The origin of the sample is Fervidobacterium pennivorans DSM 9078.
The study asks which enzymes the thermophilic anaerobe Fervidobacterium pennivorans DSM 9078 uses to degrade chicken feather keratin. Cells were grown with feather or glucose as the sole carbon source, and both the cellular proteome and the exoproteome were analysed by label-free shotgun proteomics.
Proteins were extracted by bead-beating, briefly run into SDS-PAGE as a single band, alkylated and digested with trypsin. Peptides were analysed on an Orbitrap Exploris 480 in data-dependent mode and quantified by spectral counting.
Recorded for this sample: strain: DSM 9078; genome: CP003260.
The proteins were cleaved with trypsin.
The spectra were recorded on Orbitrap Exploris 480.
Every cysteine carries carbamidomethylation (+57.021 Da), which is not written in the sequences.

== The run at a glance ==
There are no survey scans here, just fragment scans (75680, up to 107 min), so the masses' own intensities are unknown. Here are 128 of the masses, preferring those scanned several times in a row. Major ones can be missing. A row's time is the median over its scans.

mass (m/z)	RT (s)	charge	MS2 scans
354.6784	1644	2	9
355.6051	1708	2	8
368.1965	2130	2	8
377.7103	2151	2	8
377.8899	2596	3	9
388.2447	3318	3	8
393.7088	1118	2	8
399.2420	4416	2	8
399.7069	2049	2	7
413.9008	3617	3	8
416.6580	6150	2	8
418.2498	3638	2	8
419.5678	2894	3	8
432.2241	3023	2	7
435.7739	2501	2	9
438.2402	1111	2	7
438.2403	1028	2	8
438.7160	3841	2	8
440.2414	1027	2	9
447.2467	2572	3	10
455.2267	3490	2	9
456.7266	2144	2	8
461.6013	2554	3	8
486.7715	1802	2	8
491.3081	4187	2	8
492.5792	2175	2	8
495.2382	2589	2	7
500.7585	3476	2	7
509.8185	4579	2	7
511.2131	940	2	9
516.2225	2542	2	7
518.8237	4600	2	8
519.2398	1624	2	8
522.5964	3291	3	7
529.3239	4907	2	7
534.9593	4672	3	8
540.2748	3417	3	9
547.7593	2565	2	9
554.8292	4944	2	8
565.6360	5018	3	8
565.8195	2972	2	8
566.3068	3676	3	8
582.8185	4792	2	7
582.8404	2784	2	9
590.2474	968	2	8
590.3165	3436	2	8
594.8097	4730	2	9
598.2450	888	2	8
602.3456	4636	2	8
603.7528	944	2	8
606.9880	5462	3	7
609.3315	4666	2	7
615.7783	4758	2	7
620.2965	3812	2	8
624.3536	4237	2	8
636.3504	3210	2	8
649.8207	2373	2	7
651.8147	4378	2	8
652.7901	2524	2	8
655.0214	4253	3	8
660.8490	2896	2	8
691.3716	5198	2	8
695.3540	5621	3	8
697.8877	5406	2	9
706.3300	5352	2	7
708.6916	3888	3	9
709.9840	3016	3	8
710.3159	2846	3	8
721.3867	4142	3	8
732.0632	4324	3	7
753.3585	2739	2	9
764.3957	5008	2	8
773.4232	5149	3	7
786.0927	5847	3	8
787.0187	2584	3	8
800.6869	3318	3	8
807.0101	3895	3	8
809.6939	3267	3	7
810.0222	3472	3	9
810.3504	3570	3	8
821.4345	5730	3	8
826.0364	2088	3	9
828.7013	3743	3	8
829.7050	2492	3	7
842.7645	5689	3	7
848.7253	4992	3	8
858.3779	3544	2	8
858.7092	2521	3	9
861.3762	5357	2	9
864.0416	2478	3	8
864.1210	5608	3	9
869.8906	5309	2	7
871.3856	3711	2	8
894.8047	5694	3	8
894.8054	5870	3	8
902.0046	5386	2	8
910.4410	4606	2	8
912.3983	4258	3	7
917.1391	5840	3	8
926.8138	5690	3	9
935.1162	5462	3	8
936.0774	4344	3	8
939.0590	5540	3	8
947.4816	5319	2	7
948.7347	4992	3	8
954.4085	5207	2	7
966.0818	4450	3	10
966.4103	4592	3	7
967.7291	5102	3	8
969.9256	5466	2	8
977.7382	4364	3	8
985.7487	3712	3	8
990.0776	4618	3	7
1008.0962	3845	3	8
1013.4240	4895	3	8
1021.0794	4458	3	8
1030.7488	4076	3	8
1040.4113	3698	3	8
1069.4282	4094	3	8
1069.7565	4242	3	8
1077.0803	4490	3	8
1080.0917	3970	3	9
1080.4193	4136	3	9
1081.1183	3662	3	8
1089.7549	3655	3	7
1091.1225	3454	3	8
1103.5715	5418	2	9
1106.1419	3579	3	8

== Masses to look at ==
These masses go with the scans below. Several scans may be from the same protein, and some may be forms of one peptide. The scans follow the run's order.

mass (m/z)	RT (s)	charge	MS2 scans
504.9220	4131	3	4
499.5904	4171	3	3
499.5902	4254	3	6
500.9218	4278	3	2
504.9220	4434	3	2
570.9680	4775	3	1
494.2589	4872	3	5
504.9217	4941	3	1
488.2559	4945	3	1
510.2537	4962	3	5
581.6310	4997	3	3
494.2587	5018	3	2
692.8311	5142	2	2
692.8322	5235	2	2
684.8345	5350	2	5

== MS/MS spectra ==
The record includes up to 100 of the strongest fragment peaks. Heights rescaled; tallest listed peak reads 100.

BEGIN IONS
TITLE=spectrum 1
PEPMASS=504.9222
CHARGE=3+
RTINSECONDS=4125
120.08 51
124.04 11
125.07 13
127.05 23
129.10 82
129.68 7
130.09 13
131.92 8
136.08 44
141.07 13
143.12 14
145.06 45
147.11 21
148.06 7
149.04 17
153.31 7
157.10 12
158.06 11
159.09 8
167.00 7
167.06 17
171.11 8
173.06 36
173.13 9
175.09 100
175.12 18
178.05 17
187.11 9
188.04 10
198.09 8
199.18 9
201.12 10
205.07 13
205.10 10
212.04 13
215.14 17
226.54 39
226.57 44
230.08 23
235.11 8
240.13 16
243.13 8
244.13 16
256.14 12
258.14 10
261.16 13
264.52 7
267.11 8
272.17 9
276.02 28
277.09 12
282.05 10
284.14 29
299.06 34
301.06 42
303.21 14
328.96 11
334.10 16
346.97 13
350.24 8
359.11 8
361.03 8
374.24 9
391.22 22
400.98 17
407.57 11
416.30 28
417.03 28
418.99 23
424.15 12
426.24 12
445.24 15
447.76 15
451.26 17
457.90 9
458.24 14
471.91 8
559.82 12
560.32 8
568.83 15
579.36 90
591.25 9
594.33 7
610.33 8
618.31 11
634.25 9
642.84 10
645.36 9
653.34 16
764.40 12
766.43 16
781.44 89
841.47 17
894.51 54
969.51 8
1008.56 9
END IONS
Best candidate: DGGM(ox)EIIW(ox)YLRK
Chance of being right: 90%
Explained peaks:
579.36 → y4
781.44 → y5
129.10 → y1-H2O
894.51 → y6
145.06 → a2
136.08 → immonium Y
173.06 → b2
416.30 → y3
230.08 → b3
391.22 → y5 2+
147.11 → y1
334.10 → internal-GM(ox)E
447.76 → y6 2+
568.83 → y8 2+
303.21 → y2
130.09 → y1-NH3
559.82 → y8-H2O 2+
560.32 → y8-NH3 2+
159.09 → immonium W

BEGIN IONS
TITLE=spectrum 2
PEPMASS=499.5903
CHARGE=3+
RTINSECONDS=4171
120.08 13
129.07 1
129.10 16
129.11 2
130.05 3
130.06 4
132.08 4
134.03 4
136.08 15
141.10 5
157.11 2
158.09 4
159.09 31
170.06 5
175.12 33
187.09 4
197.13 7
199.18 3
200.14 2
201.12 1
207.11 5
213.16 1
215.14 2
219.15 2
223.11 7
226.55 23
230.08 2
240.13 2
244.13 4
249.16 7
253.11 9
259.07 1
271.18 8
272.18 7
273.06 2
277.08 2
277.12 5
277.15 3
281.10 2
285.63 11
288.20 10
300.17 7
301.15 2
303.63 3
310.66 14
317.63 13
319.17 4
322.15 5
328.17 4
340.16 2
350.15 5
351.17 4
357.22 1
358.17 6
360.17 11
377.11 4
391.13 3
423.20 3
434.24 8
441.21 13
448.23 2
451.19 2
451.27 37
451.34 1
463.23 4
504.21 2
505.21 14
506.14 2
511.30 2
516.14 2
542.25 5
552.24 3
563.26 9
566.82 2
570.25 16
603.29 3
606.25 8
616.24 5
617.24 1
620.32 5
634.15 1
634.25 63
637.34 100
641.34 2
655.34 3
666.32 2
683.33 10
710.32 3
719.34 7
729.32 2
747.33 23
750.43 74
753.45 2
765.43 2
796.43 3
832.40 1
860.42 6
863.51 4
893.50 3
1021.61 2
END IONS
Best candidate: KDGGM(ox)EIIWYLR
Chance of being right: 99%
Explained peaks:
637.34 → y4
750.43 → y5
634.25 → b6
451.27 → y3
175.12 → y1
159.09 → immonium W
747.33 → b7
570.25 → b6-CH4SO
136.08 → immonium Y
310.66 → y4-NH3 2+
505.21 → b5
317.63 → b6 2+
441.21 → b5-CH4SO
683.33 → b7-CH4SO
288.20 → y2
253.11 → b5 2+
271.18 → y2-NH3
434.24 → y3-NH3
606.25 → a6
719.34 → a7
300.17 → internal-IW
272.18 → internal-IW-CO
249.16 → internal-YL-CO
860.42 → b8
358.17 → b4
620.32 → y4-NH3
616.24 → b6-H2O
350.15 → internal-WY
322.15 → internal-WY-CO
463.23 → internal-IWY
863.51 → y6
158.09 → y1-NH3
244.13 → b2
377.11 → internal-DGGM(ox)
391.13 → internal-GGM(ox)E
277.15 → internal-YL
230.08 → internal-DGG
340.16 → b4-H2O
157.11 → y1-H2O
277.08 → internal-M(ox)E
729.32 → b7-H2O
301.15 → b3
129.11 → immonium R
259.07 → internal-M(ox)E-H2O

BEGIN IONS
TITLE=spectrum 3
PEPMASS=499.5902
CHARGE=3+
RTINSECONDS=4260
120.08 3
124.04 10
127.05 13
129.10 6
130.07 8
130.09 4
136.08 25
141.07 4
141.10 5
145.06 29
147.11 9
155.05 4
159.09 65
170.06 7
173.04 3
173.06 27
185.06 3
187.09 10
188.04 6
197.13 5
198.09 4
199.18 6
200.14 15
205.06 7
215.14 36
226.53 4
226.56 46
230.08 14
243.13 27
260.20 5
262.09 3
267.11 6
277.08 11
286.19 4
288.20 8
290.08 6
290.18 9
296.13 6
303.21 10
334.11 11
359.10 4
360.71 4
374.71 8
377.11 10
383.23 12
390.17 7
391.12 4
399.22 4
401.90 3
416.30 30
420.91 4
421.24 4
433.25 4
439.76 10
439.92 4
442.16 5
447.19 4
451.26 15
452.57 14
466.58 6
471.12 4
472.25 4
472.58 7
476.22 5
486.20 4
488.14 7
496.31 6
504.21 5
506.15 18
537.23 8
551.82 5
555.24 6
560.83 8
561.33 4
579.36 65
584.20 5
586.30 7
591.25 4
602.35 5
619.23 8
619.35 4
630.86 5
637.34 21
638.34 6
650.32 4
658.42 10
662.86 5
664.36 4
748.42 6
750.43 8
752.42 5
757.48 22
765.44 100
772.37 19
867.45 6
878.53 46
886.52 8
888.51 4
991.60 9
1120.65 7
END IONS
Compared with scan 1, this peptide measures about 16.00 Da lighter. The peaks in common include that scan's b2, b3, y1, y2, y3 and y4. Moved by the same mass, divided by the ion's charge: scan 1's y5 to 765.44, y5 2+ to 383.23, y6 to 878.53, y6 2+ to 439.76, y8 2+ to 560.83.
Best candidate: DGGM(ox)EIIWYLRK
Chance of being right: 99%
Explained peaks:
765.44 → y5
159.09 → immonium W
579.36 → y4
878.53 → y6
416.30 → y3
145.06 → a2
173.06 → b2
136.08 → immonium Y
506.15 → b5
200.14 → y3-NH3 2+
230.08 → b3
383.23 → y5 2+
277.08 → internal-M(ox)E
334.11 → internal-GM(ox)E
439.76 → y6 2+
303.21 → y2
377.11 → b4
991.60 → y7
290.18 → y4 2+
147.11 → y1
560.83 → y8 2+
619.23 → b6
374.71 → y5-NH3 2+
390.17 → internal-M(ox)EI
205.06 → internal-GM(ox)
488.14 → b5-H2O
1120.65 → y8
129.10 → y1-H2O
496.31 → y7 2+
748.42 → y5-NH3
555.24 → b6-CH4SO
551.82 → y8-H2O 2+
442.16 → b5-CH4SO
662.86 → y10 2+
591.25 → a6
130.09 → y1-NH3
286.19 → y2-NH3
447.19 → internal-GM(ox)EI
359.10 → b4-H2O
433.25 → internal-YLR
155.05 → b2-H2O
Likely also present: LEVGELVLK [z=2] - b2 243.13, y2 260.20, b4 399.22, y6 658.42, y7 757.48, y8 886.52

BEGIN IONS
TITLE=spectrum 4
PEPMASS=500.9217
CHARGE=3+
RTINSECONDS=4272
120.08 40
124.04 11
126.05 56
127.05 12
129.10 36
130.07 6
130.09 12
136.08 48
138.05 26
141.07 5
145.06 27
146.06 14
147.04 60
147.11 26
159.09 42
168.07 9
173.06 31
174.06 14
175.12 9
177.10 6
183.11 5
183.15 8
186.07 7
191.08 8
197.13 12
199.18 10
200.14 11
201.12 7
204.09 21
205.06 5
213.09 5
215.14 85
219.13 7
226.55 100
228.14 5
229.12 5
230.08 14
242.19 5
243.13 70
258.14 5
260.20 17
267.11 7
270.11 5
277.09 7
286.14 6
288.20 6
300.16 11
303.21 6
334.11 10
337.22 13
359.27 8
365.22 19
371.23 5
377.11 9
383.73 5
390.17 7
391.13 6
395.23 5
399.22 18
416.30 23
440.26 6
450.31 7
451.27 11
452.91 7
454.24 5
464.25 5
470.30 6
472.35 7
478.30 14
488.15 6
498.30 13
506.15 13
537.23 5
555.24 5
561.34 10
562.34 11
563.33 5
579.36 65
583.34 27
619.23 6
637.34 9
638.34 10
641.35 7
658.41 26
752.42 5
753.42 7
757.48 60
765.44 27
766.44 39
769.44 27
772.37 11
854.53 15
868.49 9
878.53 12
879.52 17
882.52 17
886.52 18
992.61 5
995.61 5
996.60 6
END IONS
Compared with scan 3, this peptide measures about 3.99 Da heavier. Recurring here: that scan's b3, b4, b5, b6, y1, y2, y3 and y4. Moved by the same mass: scan 3's y5 to 769.44, y6 to 882.52, y7 to 995.61.
Best candidate: DGGM(ox)EIIW(kyn)YLRK
Chance of being right: 90%
Explained peaks:
579.36 → y4
136.08 → immonium Y
159.09 → immonium W
129.10 → y1-H2O
173.06 → b2
145.06 → a2
769.44 → y5
147.11 → y1
416.30 → y3
882.52 → y6
230.08 → b3
506.15 → b5
130.09 → y1-NH3
200.14 → y3-NH3 2+
562.34 → y4-NH3
334.11 → internal-GM(ox)E
377.11 → b4
390.17 → internal-M(ox)EI
488.15 → b5-H2O
391.13 → internal-GGM(ox)E
303.21 → y2
619.23 → b6
995.61 → y7
752.42 → y5-NH3
555.24 → b6-CH4SO

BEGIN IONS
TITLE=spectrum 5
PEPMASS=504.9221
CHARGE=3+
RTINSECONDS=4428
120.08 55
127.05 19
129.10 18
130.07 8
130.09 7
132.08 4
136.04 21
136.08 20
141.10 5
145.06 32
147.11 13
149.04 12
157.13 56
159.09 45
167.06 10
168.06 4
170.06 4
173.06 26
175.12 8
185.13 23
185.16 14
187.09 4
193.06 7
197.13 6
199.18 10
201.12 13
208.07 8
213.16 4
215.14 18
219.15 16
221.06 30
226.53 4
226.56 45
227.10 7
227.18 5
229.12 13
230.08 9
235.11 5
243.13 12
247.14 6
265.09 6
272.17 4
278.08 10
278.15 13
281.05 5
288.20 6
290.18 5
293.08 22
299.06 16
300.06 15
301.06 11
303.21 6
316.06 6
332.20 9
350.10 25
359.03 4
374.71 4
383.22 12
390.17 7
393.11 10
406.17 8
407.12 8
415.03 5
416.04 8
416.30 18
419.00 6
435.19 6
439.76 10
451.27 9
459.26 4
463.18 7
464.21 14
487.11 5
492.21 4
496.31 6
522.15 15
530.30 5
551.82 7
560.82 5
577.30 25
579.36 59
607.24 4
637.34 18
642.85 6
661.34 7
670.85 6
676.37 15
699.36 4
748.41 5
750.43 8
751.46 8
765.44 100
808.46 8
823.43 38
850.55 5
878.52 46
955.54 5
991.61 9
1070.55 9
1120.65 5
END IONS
Same precursor as scan 1, but 5 min later. A modification may sit on another residue here, which would move the fragments between the two sites. The peaks in common include that scan's b2, b3, y1, y2, y3 and y4.
Best candidate: DGGM(diox)EIIWYLRK
Chance of being right: 90%
Explained peaks:
765.44 → y5
579.36 → y4
878.52 → y6
159.09 → immonium W
145.06 → a2
173.06 → b2
350.10 → internal-GM(diox)E
136.08 → immonium Y
416.30 → y3
129.10 → y1-H2O
522.15 → b5
147.11 → y1
383.22 → y5 2+
439.76 → y6 2+
278.08 → internal-GGM(diox)
393.11 → b4
230.08 → b3
991.61 → y7
407.12 → internal-GGM(diox)E
406.17 → internal-M(diox)EI
551.82 → y8-H2O 2+
130.09 → y1-NH3
463.18 → internal-GM(diox)EI
670.85 → y10 2+
303.21 → y2
496.31 → y7 2+
560.82 → y8 2+
290.18 → y4 2+
1120.65 → y8
748.41 → y5-NH3
699.36 → y11 2+
374.71 → y5-NH3 2+

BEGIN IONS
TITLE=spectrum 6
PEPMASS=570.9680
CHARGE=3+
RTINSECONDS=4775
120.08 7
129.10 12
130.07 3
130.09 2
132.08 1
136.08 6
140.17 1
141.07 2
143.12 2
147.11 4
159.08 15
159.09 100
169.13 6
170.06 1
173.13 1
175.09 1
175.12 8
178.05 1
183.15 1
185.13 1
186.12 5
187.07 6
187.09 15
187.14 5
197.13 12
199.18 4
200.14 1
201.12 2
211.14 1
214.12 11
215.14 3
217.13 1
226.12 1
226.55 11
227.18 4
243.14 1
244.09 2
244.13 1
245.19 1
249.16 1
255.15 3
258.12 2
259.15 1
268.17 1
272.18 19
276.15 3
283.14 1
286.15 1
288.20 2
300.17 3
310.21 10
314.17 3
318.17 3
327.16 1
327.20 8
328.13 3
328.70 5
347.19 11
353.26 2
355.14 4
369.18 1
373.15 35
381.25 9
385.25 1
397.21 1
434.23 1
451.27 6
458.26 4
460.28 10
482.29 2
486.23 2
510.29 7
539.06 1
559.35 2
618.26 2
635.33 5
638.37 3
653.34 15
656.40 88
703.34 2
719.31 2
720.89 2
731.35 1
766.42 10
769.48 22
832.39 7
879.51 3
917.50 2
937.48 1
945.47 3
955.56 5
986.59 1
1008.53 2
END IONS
Against scan 2, this peptide measures about 214.13 Da heavier. The peaks in common include scan 2's y1, y2 and y3. Shifted by that mass: scan 2's b2 to 458.26 (b4 here).
Best candidate: LTKDGGMEIIW(ox)YLR
Chance of being right: 90%
Explained peaks:
159.09 → immonium W
653.34 → y4
197.13 → b2-H2O
766.42 → y5
175.12 → y1
832.39 → b8
451.27 → y3
136.08 → immonium Y
635.33 → y4-H2O
187.14 → a2
458.26 → b4
879.51 → y6
215.14 → b2
945.47 → b9
288.20 → y2
703.34 → b7
434.23 → y3-NH3

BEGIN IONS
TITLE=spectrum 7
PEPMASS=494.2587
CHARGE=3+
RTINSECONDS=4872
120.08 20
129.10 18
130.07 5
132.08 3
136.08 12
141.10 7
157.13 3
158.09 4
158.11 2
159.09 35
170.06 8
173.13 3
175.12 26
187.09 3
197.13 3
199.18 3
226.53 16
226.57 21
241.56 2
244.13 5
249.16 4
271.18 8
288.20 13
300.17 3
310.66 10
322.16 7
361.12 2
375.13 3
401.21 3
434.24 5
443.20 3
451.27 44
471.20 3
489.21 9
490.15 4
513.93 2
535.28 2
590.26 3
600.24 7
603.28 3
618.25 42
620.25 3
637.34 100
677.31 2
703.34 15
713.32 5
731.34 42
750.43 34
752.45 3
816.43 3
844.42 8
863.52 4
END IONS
Relative to scan 2, this peptide measures about 15.99 Da lighter. The peaks in common include scan 2's b2, y1, y2, y3, y4, y5 and y6. Moved by the same mass: that scan's b5 to 489.21, b6 to 618.25, b7 to 731.34, b8 to 844.42.
Best candidate: KDGGMEIIWYLR
Chance of being right: 99%
Explained peaks:
637.34 → y4
451.27 → y3
618.25 → b6
731.34 → b7
159.09 → immonium W
750.43 → y5
175.12 → y1
703.34 → a7
288.20 → y2
136.08 → immonium Y
310.66 → y4-NH3 2+
489.21 → b5
844.42 → b8
271.18 → y2-NH3
600.24 → b6-H2O
434.24 → y3-NH3
713.32 → b7-H2O
244.13 → b2
863.52 → y6
158.09 → y1-NH3
375.13 → internal-GGME
300.17 → internal-IW
816.43 → a8
471.20 → b5-H2O
590.26 → a6
361.12 → internal-DGGM

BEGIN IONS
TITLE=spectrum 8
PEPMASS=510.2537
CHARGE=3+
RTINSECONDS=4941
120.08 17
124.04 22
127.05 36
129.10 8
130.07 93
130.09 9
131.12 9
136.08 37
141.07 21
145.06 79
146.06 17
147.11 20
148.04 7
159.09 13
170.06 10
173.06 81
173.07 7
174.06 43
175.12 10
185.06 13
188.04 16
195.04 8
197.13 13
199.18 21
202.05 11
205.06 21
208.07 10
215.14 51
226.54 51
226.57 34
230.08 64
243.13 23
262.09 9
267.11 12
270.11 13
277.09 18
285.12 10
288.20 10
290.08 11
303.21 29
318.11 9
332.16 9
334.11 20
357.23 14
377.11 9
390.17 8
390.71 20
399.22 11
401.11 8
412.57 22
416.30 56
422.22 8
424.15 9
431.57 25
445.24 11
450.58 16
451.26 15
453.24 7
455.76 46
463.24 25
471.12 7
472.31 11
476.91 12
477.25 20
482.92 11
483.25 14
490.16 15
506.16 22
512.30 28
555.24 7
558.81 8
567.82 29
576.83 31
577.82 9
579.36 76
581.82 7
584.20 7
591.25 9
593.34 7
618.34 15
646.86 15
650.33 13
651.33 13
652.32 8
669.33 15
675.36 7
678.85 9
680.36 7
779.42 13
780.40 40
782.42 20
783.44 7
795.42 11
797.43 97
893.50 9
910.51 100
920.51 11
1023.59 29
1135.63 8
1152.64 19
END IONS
Compared with scan 1, the neutral mass is about 15.99 Da heavier. Shared peaks include scan 1's b2, b3, y1, y2, y3 and y4. Moved by the same mass, divided by the ion's charge: that scan's y5 to 797.43, y5 2+ to 399.22, y6 to 910.51, y6 2+ to 455.76, y8 2+ to 576.83.
Best candidate: DGGM(ox)EIIW(diox)YLRK
Chance of being right: 90%
Explained peaks:
910.51 → y6
797.43 → y5
173.06 → b2
145.06 → a2
579.36 → y4
230.08 → b3
416.30 → y3
215.14 → internal-EI-CO
455.76 → y6 2+
780.40 → y5-NH3
136.08 → immonium Y
576.83 → y8 2+
567.82 → y8-H2O 2+
303.21 → y2
1023.59 → y7
512.30 → y7 2+
243.13 → internal-EI
506.16 → b5
205.06 → internal-GM(ox)
390.71 → y5-NH3 2+
334.11 → internal-GM(ox)E
147.11 → y1
1152.64 → y8
277.09 → internal-M(ox)E
646.86 → y10-CH4SO 2+
159.09 → immonium W
399.22 → y5 2+
445.24 → internal-IIW(diox)
377.11 → b4
130.09 → y1-NH3
678.85 → y10 2+
332.16 → internal-IW(diox)
262.09 → internal-GGM(ox)
390.17 → internal-M(ox)EI
129.10 → y1-H2O
555.24 → b6-CH4SO

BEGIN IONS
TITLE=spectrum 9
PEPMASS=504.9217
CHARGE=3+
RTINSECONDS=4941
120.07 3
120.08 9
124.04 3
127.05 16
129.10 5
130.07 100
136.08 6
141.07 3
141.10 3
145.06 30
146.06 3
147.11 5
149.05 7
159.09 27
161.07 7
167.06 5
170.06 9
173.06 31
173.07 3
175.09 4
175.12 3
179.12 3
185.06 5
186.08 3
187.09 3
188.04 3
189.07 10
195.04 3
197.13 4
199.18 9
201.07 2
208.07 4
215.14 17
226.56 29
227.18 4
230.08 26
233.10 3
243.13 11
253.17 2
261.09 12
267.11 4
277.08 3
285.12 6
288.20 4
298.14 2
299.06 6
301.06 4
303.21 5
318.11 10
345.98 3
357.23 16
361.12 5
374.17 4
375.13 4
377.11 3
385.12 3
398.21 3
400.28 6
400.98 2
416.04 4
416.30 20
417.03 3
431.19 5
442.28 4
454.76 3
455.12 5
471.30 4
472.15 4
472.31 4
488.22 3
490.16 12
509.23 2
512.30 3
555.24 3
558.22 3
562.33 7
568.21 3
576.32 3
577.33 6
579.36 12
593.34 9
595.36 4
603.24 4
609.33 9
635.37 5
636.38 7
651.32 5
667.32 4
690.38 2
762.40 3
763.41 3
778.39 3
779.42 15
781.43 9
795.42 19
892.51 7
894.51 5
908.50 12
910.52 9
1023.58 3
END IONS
The same precursor as scan 1, but 14 min later. The peaks in common include that scan's b2, b3, y1, y2, y3, y4, y5 and y6.
Best candidate: DGGM(ox)EIIW(ox)YLRK
Chance of being right: 75%
Explained peaks:
173.06 → b2
145.06 → a2
159.09 → immonium W
230.08 → b3
416.30 → y3
579.36 → y4
781.43 → y5
562.33 → y4-NH3
136.08 → immonium Y
894.51 → y6
303.21 → y2
129.10 → y1-H2O
147.11 → y1
377.11 → b4
555.24 → b6-CH4SO

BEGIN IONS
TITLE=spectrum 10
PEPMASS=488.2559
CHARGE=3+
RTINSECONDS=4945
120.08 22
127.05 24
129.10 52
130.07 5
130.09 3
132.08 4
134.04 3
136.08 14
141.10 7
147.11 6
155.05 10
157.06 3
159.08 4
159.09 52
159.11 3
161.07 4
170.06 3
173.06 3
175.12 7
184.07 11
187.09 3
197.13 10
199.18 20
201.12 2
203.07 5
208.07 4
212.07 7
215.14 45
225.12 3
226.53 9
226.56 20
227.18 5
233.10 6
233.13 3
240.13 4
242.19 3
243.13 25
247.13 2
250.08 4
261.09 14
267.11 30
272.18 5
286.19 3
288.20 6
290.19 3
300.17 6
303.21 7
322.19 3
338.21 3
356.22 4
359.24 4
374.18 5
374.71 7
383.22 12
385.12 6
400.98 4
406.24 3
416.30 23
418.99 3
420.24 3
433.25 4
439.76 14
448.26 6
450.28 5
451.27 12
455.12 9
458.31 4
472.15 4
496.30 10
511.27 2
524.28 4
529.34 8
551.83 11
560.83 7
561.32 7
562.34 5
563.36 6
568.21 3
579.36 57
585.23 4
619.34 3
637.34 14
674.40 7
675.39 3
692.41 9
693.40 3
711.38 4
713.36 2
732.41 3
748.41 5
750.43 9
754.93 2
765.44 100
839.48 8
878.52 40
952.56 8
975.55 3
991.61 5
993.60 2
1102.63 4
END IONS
Relative to scan 3, this peptide measures about 34.00 Da lighter. Recurring here: scan 3's y4 2+, y5, y5 2+, y6, y6 2+, y7, y7 2+ and y8 2+. Moved by the same mass: that scan's b5 to 472.15, b6 to 585.23.
Best candidate: D(-h2o)GGMEIIWYLRK
Chance of being right: 70%
Not ruled out: DGGME(-h2o)IIWYLRK, 15%
Same sequence; the site is what is uncertain.
Explained peaks for the first candidate:
765.44 → y5
579.36 → y4
129.10 → y1-H2O
159.09 → immonium W
215.14 → internal-EI-CO
878.52 → y6
243.13 → internal-EI
127.05 → a2
416.30 → y3
199.18 → internal-II-CO
136.08 → immonium Y
261.09 → internal-ME
439.76 → y6 2+
383.22 → y5 2+
551.83 → y8-H2O 2+
184.07 → a3
155.05 → b2
496.30 → y7 2+
212.07 → b3
374.71 → y5-NH3 2+
303.21 → y2
560.83 → y8 2+
147.11 → y1
300.17 → internal-IW
233.10 → internal-ME-CO
272.18 → internal-IW-CO
748.41 → y5-NH3
562.34 → y4-NH3
227.18 → internal-II
991.61 → y7
374.18 → internal-MEI
433.25 → internal-YLR
356.22 → internal-EII
472.15 → b5
585.23 → b6
619.34 → internal-WYLR
225.12 → internal-EI-H2O
338.21 → internal-EII-H2O
286.19 → y2-NH3
130.09 → y1-NH3
290.19 → y4 2+

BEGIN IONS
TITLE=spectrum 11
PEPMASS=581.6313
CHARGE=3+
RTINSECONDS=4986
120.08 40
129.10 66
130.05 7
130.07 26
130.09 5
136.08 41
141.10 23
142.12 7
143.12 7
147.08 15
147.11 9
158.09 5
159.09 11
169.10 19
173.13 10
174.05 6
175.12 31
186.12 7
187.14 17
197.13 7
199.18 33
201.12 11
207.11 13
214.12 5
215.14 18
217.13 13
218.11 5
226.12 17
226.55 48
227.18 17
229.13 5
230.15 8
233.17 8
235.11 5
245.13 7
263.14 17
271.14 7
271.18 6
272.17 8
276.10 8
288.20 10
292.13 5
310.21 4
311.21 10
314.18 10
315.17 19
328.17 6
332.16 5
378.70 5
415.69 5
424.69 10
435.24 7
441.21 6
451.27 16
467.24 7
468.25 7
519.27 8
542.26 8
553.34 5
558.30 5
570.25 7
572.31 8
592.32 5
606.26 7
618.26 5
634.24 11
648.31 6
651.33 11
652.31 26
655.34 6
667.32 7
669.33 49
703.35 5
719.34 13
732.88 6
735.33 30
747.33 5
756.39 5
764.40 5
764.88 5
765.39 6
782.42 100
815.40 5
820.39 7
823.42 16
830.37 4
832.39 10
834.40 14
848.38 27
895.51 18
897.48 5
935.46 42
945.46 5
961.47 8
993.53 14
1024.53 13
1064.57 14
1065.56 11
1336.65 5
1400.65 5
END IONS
Compared with scan 6, the neutral mass is about 31.99 Da heavier. The peaks in common include that scan's b2, y1, y2 and y3.
Best candidate: LTKDGGM(ox)EIIW(diox)YLR
Chance of being right: 90%
Explained peaks:
782.42 → y5
669.33 → y4
136.08 → immonium Y
175.12 → y1
848.38 → b8
652.31 → y4-NH3
215.14 → b2
895.51 → y6
187.14 → a2
451.27 → y3
719.34 → b7
651.33 → y4-H2O
159.09 → immonium W
424.69 → b8 2+
288.20 → y2
572.31 → b6
961.47 → b9
820.39 → a8
197.13 → b2-H2O
732.88 → y12-CH4SO 2+
655.34 → b7-CH4SO
765.39 → y5-NH3
271.18 → y2-NH3
764.88 → y12 2+
815.40 → y13 2+
1400.65 → y11
158.09 → y1-NH3
1336.65 → y11-CH4SO
415.69 → b8-H2O 2+
830.37 → b8-H2O

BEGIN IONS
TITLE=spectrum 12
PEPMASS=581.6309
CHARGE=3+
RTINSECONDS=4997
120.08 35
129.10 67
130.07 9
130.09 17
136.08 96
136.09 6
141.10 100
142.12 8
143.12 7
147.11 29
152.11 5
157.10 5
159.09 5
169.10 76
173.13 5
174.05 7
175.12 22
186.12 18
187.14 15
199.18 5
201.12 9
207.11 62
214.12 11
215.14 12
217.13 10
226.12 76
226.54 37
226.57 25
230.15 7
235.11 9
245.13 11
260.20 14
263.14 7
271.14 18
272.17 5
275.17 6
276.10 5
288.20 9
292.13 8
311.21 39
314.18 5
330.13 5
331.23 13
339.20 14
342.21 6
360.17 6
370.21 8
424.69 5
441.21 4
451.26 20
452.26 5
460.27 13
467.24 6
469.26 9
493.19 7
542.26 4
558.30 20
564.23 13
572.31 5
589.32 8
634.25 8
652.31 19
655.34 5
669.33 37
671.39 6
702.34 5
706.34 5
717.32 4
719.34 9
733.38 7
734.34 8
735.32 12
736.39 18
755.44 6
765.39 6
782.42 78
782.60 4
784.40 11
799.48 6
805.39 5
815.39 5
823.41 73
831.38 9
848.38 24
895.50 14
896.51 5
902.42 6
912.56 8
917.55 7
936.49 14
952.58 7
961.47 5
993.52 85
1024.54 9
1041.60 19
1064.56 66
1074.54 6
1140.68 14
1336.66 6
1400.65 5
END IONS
Same precursor as scan 11 and at about the same time. Recurring here: that scan's y1, y2, y3, y4, y5, y6, y11 and y13 2+.
Best candidate: LTKDGGM(ox)EIIW(diox)YLR
Chance of being right: 90%
Explained peaks:
136.08 → immonium Y
782.42 → y5
669.33 → y4
848.38 → b8
175.12 → y1
451.26 → y3
652.31 → y4-NH3
187.14 → a2
895.50 → y6
215.14 → b2
1024.54 → y7
288.20 → y2
719.34 → b7
765.39 → y5-NH3
1074.54 → b10
360.17 → b7 2+
1336.66 → y11-CH4SO
1400.65 → y11
572.31 → b6
815.39 → y13 2+
424.69 → b8 2+
159.09 → immonium W
961.47 → b9
655.34 → b7-CH4SO

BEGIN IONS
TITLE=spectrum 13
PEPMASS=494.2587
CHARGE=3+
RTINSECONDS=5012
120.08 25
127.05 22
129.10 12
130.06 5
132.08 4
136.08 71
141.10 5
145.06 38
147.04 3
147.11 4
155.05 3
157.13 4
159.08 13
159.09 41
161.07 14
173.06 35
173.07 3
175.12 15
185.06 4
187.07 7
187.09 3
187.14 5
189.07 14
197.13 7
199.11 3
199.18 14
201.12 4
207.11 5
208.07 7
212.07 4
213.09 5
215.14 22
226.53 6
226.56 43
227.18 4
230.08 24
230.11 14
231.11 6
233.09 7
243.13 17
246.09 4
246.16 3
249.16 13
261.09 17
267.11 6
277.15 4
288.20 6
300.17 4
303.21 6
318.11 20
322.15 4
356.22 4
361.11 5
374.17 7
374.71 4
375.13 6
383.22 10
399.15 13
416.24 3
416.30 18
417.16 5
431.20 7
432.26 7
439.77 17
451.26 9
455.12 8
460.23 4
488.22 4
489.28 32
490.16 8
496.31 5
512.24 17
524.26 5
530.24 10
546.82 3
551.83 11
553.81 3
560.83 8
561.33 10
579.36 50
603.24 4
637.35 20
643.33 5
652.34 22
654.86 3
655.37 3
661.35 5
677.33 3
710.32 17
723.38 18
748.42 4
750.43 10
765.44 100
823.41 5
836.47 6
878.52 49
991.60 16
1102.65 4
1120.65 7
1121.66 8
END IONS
Against scan 3, the neutral mass is about 15.99 Da lighter. The peaks in common include that scan's y5, y5 2+, y6, y6 2+, y7, y7 2+, y8 and y8 2+. Moved by the same mass, divided by the ion's charge: that scan's b4 to 361.11, b5 to 490.16, b6 to 603.24, y10 2+ to 654.86.
Best candidate: DGGMEIIWYLRK
Chance of being right: 99%
Explained peaks:
765.44 → y5
136.08 → immonium Y
579.36 → y4
878.52 → y6
159.09 → immonium W
145.06 → a2
173.06 → b2
230.08 → b3
215.14 → internal-EI-CO
318.11 → internal-GME
416.30 → y3
261.09 → internal-ME
439.77 → y6 2+
243.13 → internal-EI
991.60 → y7
189.07 → internal-GM
199.18 → internal-II-CO
161.07 → internal-GM-CO
249.16 → internal-YL-CO
129.10 → y1-H2O
551.83 → y8-H2O 2+
561.33 → y8 2+ M+1
383.22 → y5 2+
560.83 → y8 2+
490.16 → b5
431.20 → internal-GMEI
1120.65 → y8
233.09 → internal-ME-CO
374.17 → internal-MEI
375.13 → internal-GGME
303.21 → y2
361.11 → b4
496.31 → y7 2+
147.11 → y1
748.42 → y5-NH3
277.15 → internal-YL
374.71 → y5-NH3 2+
227.18 → internal-II
246.09 → internal-GGM
603.24 → b6
300.17 → internal-IW
356.22 → internal-EII
212.07 → b3-H2O
155.05 → b2-H2O
655.37 → y10 2+ M+1
654.86 → y10 2+

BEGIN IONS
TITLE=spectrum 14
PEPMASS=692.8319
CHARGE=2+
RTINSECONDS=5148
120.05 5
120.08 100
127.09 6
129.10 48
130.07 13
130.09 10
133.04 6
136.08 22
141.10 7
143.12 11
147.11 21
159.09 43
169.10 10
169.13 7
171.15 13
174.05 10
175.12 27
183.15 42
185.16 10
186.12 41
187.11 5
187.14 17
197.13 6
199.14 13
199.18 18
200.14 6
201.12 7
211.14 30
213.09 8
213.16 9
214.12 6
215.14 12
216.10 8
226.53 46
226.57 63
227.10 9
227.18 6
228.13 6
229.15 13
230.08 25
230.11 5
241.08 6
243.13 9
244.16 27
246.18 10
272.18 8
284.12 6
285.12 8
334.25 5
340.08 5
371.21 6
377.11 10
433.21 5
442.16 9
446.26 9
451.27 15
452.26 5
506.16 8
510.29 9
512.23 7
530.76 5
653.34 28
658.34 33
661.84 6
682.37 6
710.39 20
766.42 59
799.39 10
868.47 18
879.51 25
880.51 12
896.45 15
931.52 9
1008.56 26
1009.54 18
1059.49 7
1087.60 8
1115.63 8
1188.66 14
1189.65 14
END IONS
Compared with scan 3, the neutral mass is about 112.10 Da lighter. Recurring here: scan 3's b3, b4 and b5. Shifted by that mass: that scan's y5 to 653.34 (y4 here), y6 to 766.42 (y5 here), y7 to 879.51 (y6 here), y8 to 1008.56 (y7 here).
Best candidate: DGGM(ox)EIIW(ox)YLR
Chance of being right: 90%
Explained peaks:
766.42 → y5
159.09 → immonium W
653.34 → y4
175.12 → y1
1008.56 → y7
230.08 → b3
879.51 → y6
136.08 → immonium Y
451.27 → y3
377.11 → b4
442.16 → b5-CH4SO
506.16 → b5

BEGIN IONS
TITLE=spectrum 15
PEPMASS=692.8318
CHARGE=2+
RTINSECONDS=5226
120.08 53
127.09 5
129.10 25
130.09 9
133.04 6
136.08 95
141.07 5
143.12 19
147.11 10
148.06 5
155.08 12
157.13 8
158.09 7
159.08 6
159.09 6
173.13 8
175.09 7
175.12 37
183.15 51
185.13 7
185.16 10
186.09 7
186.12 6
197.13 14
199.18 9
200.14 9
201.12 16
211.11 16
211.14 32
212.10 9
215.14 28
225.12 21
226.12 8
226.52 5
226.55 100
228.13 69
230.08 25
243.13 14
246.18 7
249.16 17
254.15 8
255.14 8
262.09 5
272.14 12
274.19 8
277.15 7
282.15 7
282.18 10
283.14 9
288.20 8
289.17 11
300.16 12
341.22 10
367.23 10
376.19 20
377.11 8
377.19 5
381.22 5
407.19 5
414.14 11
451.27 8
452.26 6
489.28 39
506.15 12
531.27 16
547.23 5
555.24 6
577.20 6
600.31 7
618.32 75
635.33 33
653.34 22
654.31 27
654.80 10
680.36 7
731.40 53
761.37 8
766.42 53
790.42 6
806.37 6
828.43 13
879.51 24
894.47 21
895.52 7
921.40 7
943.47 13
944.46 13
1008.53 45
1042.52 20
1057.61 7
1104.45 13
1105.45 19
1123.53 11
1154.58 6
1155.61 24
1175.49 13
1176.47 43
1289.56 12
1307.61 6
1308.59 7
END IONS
The same precursor as scan 14. The peaks in common include that scan's b3, b4, b5, y1, y3, y4, y5 and y6.
Best candidate: DGGM(ox)EIIW(ox)YLR
Chance of being right: 75%
Explained peaks:
136.08 → immonium Y
766.42 → y5
175.12 → y1
635.33 → y4-H2O
230.08 → b3
879.51 → y6
653.34 → y4
506.15 → b5
377.11 → b4
451.27 → y3
288.20 → y2
158.09 → y1-NH3
555.24 → b6-CH4SO
159.09 → immonium W
262.09 → internal-GGM(ox)

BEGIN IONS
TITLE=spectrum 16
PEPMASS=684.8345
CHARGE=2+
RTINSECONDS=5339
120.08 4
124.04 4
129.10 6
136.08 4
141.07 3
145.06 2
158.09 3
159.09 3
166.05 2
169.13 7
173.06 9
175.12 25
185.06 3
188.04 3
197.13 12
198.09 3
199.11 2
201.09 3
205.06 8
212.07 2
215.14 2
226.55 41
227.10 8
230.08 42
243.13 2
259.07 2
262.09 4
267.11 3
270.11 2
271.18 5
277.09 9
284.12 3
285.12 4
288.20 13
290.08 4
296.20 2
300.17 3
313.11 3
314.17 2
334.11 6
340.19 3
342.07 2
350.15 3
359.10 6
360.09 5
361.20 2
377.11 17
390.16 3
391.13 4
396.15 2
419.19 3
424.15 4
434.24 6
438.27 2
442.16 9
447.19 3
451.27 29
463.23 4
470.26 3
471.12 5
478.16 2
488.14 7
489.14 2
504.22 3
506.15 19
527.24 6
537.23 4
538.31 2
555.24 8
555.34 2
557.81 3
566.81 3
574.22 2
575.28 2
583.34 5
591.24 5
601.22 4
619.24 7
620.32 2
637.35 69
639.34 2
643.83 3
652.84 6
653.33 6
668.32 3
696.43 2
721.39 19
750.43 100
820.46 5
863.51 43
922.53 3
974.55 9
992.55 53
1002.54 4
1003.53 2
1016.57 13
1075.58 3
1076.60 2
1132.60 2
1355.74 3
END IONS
Compared with scan 14, this peptide measures about 15.99 Da lighter. The peaks in common include scan 14's b3, b4, b5, y1 and y3. Moved by the same mass: that scan's y4 to 637.35, y5 to 750.43, y6 to 863.51, y7 to 992.55.
Best candidate: DGGM(ox)EIIWYLR
Chance of being right: 99%
Explained peaks:
750.43 → y5
637.35 → y4
992.55 → y7
863.51 → y6
230.08 → b3
451.27 → y3
175.12 → y1
506.15 → b5
377.11 → b4
288.20 → y2
277.09 → internal-M(ox)E
442.16 → b5-CH4SO
974.55 → y7-H2O
173.06 → b2
205.06 → internal-GM(ox)
555.24 → b6-CH4SO
488.14 → b5-H2O
619.24 → b6
653.33 → prec-CH4SO 2+ M+1
434.24 → y3-NH3
359.10 → b4-H2O
334.11 → internal-GM(ox)E
652.84 → prec-CH4SO 2+
271.18 → y2-NH3
591.24 → a6
601.22 → b6-H2O
391.13 → internal-GGM(ox)E
262.09 → internal-GGM(ox)
136.08 → immonium Y
463.23 → internal-IWY
300.17 → internal-IW
447.19 → internal-GM(ox)EI
159.09 → immonium W
158.09 → y1-NH3
313.11 → b4-CH4SO
350.15 → internal-WY
145.06 → a2
620.32 → y4-NH3
478.16 → a5
243.13 → internal-EI
259.07 → internal-M(ox)E-H2O
212.07 → b3-H2O
215.14 → internal-EI-CO

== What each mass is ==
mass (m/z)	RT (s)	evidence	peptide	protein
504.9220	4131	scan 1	DGGM(ox)EIIW(ox)YLRK	ABC-type dipeptide transport system, periplasmic component (H9UEE5)
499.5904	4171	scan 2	KDGGM(ox)EIIWYLR	ABC-type dipeptide transport system, periplasmic component (H9UEE5)
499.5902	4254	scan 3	DGGM(ox)EIIWYLRK	ABC-type dipeptide transport system, periplasmic component (H9UEE5)
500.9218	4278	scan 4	DGGM(ox)EIIW(kyn)YLRK	ABC-type dipeptide transport system, periplasmic component (H9UEE5)
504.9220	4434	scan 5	DGGM(diox)EIIWYLRK	ABC-type dipeptide transport system, periplasmic component (H9UEE5)
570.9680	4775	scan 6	LTKDGGMEIIW(ox)YLR	ABC-type dipeptide transport system, periplasmic component (H9UEE5)
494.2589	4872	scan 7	KDGGMEIIWYLR	ABC-type dipeptide transport system, periplasmic component (H9UEE5)
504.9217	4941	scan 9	DGGM(ox)EIIW(ox)YLRK (uncertain)	ABC-type dipeptide transport system, periplasmic component (H9UEE5), if the peptide is right
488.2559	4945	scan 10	D(-h2o)GGMEIIWYLRK (site uncertain)	ABC-type dipeptide transport system, periplasmic component (H9UEE5)
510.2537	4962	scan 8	DGGM(ox)EIIW(diox)YLRK	ABC-type dipeptide transport system, periplasmic component (H9UEE5)
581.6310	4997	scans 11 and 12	LTKDGGM(ox)EIIW(diox)YLR	ABC-type dipeptide transport system, periplasmic component (H9UEE5)
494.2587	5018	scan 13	DGGMEIIWYLRK	ABC-type dipeptide transport system, periplasmic component (H9UEE5)
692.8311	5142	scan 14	DGGM(ox)EIIW(ox)YLR	ABC-type dipeptide transport system, periplasmic component (H9UEE5)
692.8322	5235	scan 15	DGGM(ox)EIIW(ox)YLR (uncertain)	ABC-type dipeptide transport system, periplasmic component (H9UEE5), if the peptide is right
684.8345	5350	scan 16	DGGM(ox)EIIWYLR	ABC-type dipeptide transport system, periplasmic component (H9UEE5)

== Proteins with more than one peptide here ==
- Scans 1, 2, 3, 4, 5, 6, 7, 8, 10, 11, 12, 13, 14 and 16: 4 peptides of ABC-type dipeptide transport system, periplasmic component (Ferpe_1837, H9UEE5). These scans cover residues 92-106 of its 577 residues. Scans 9 and 15 may belong here too.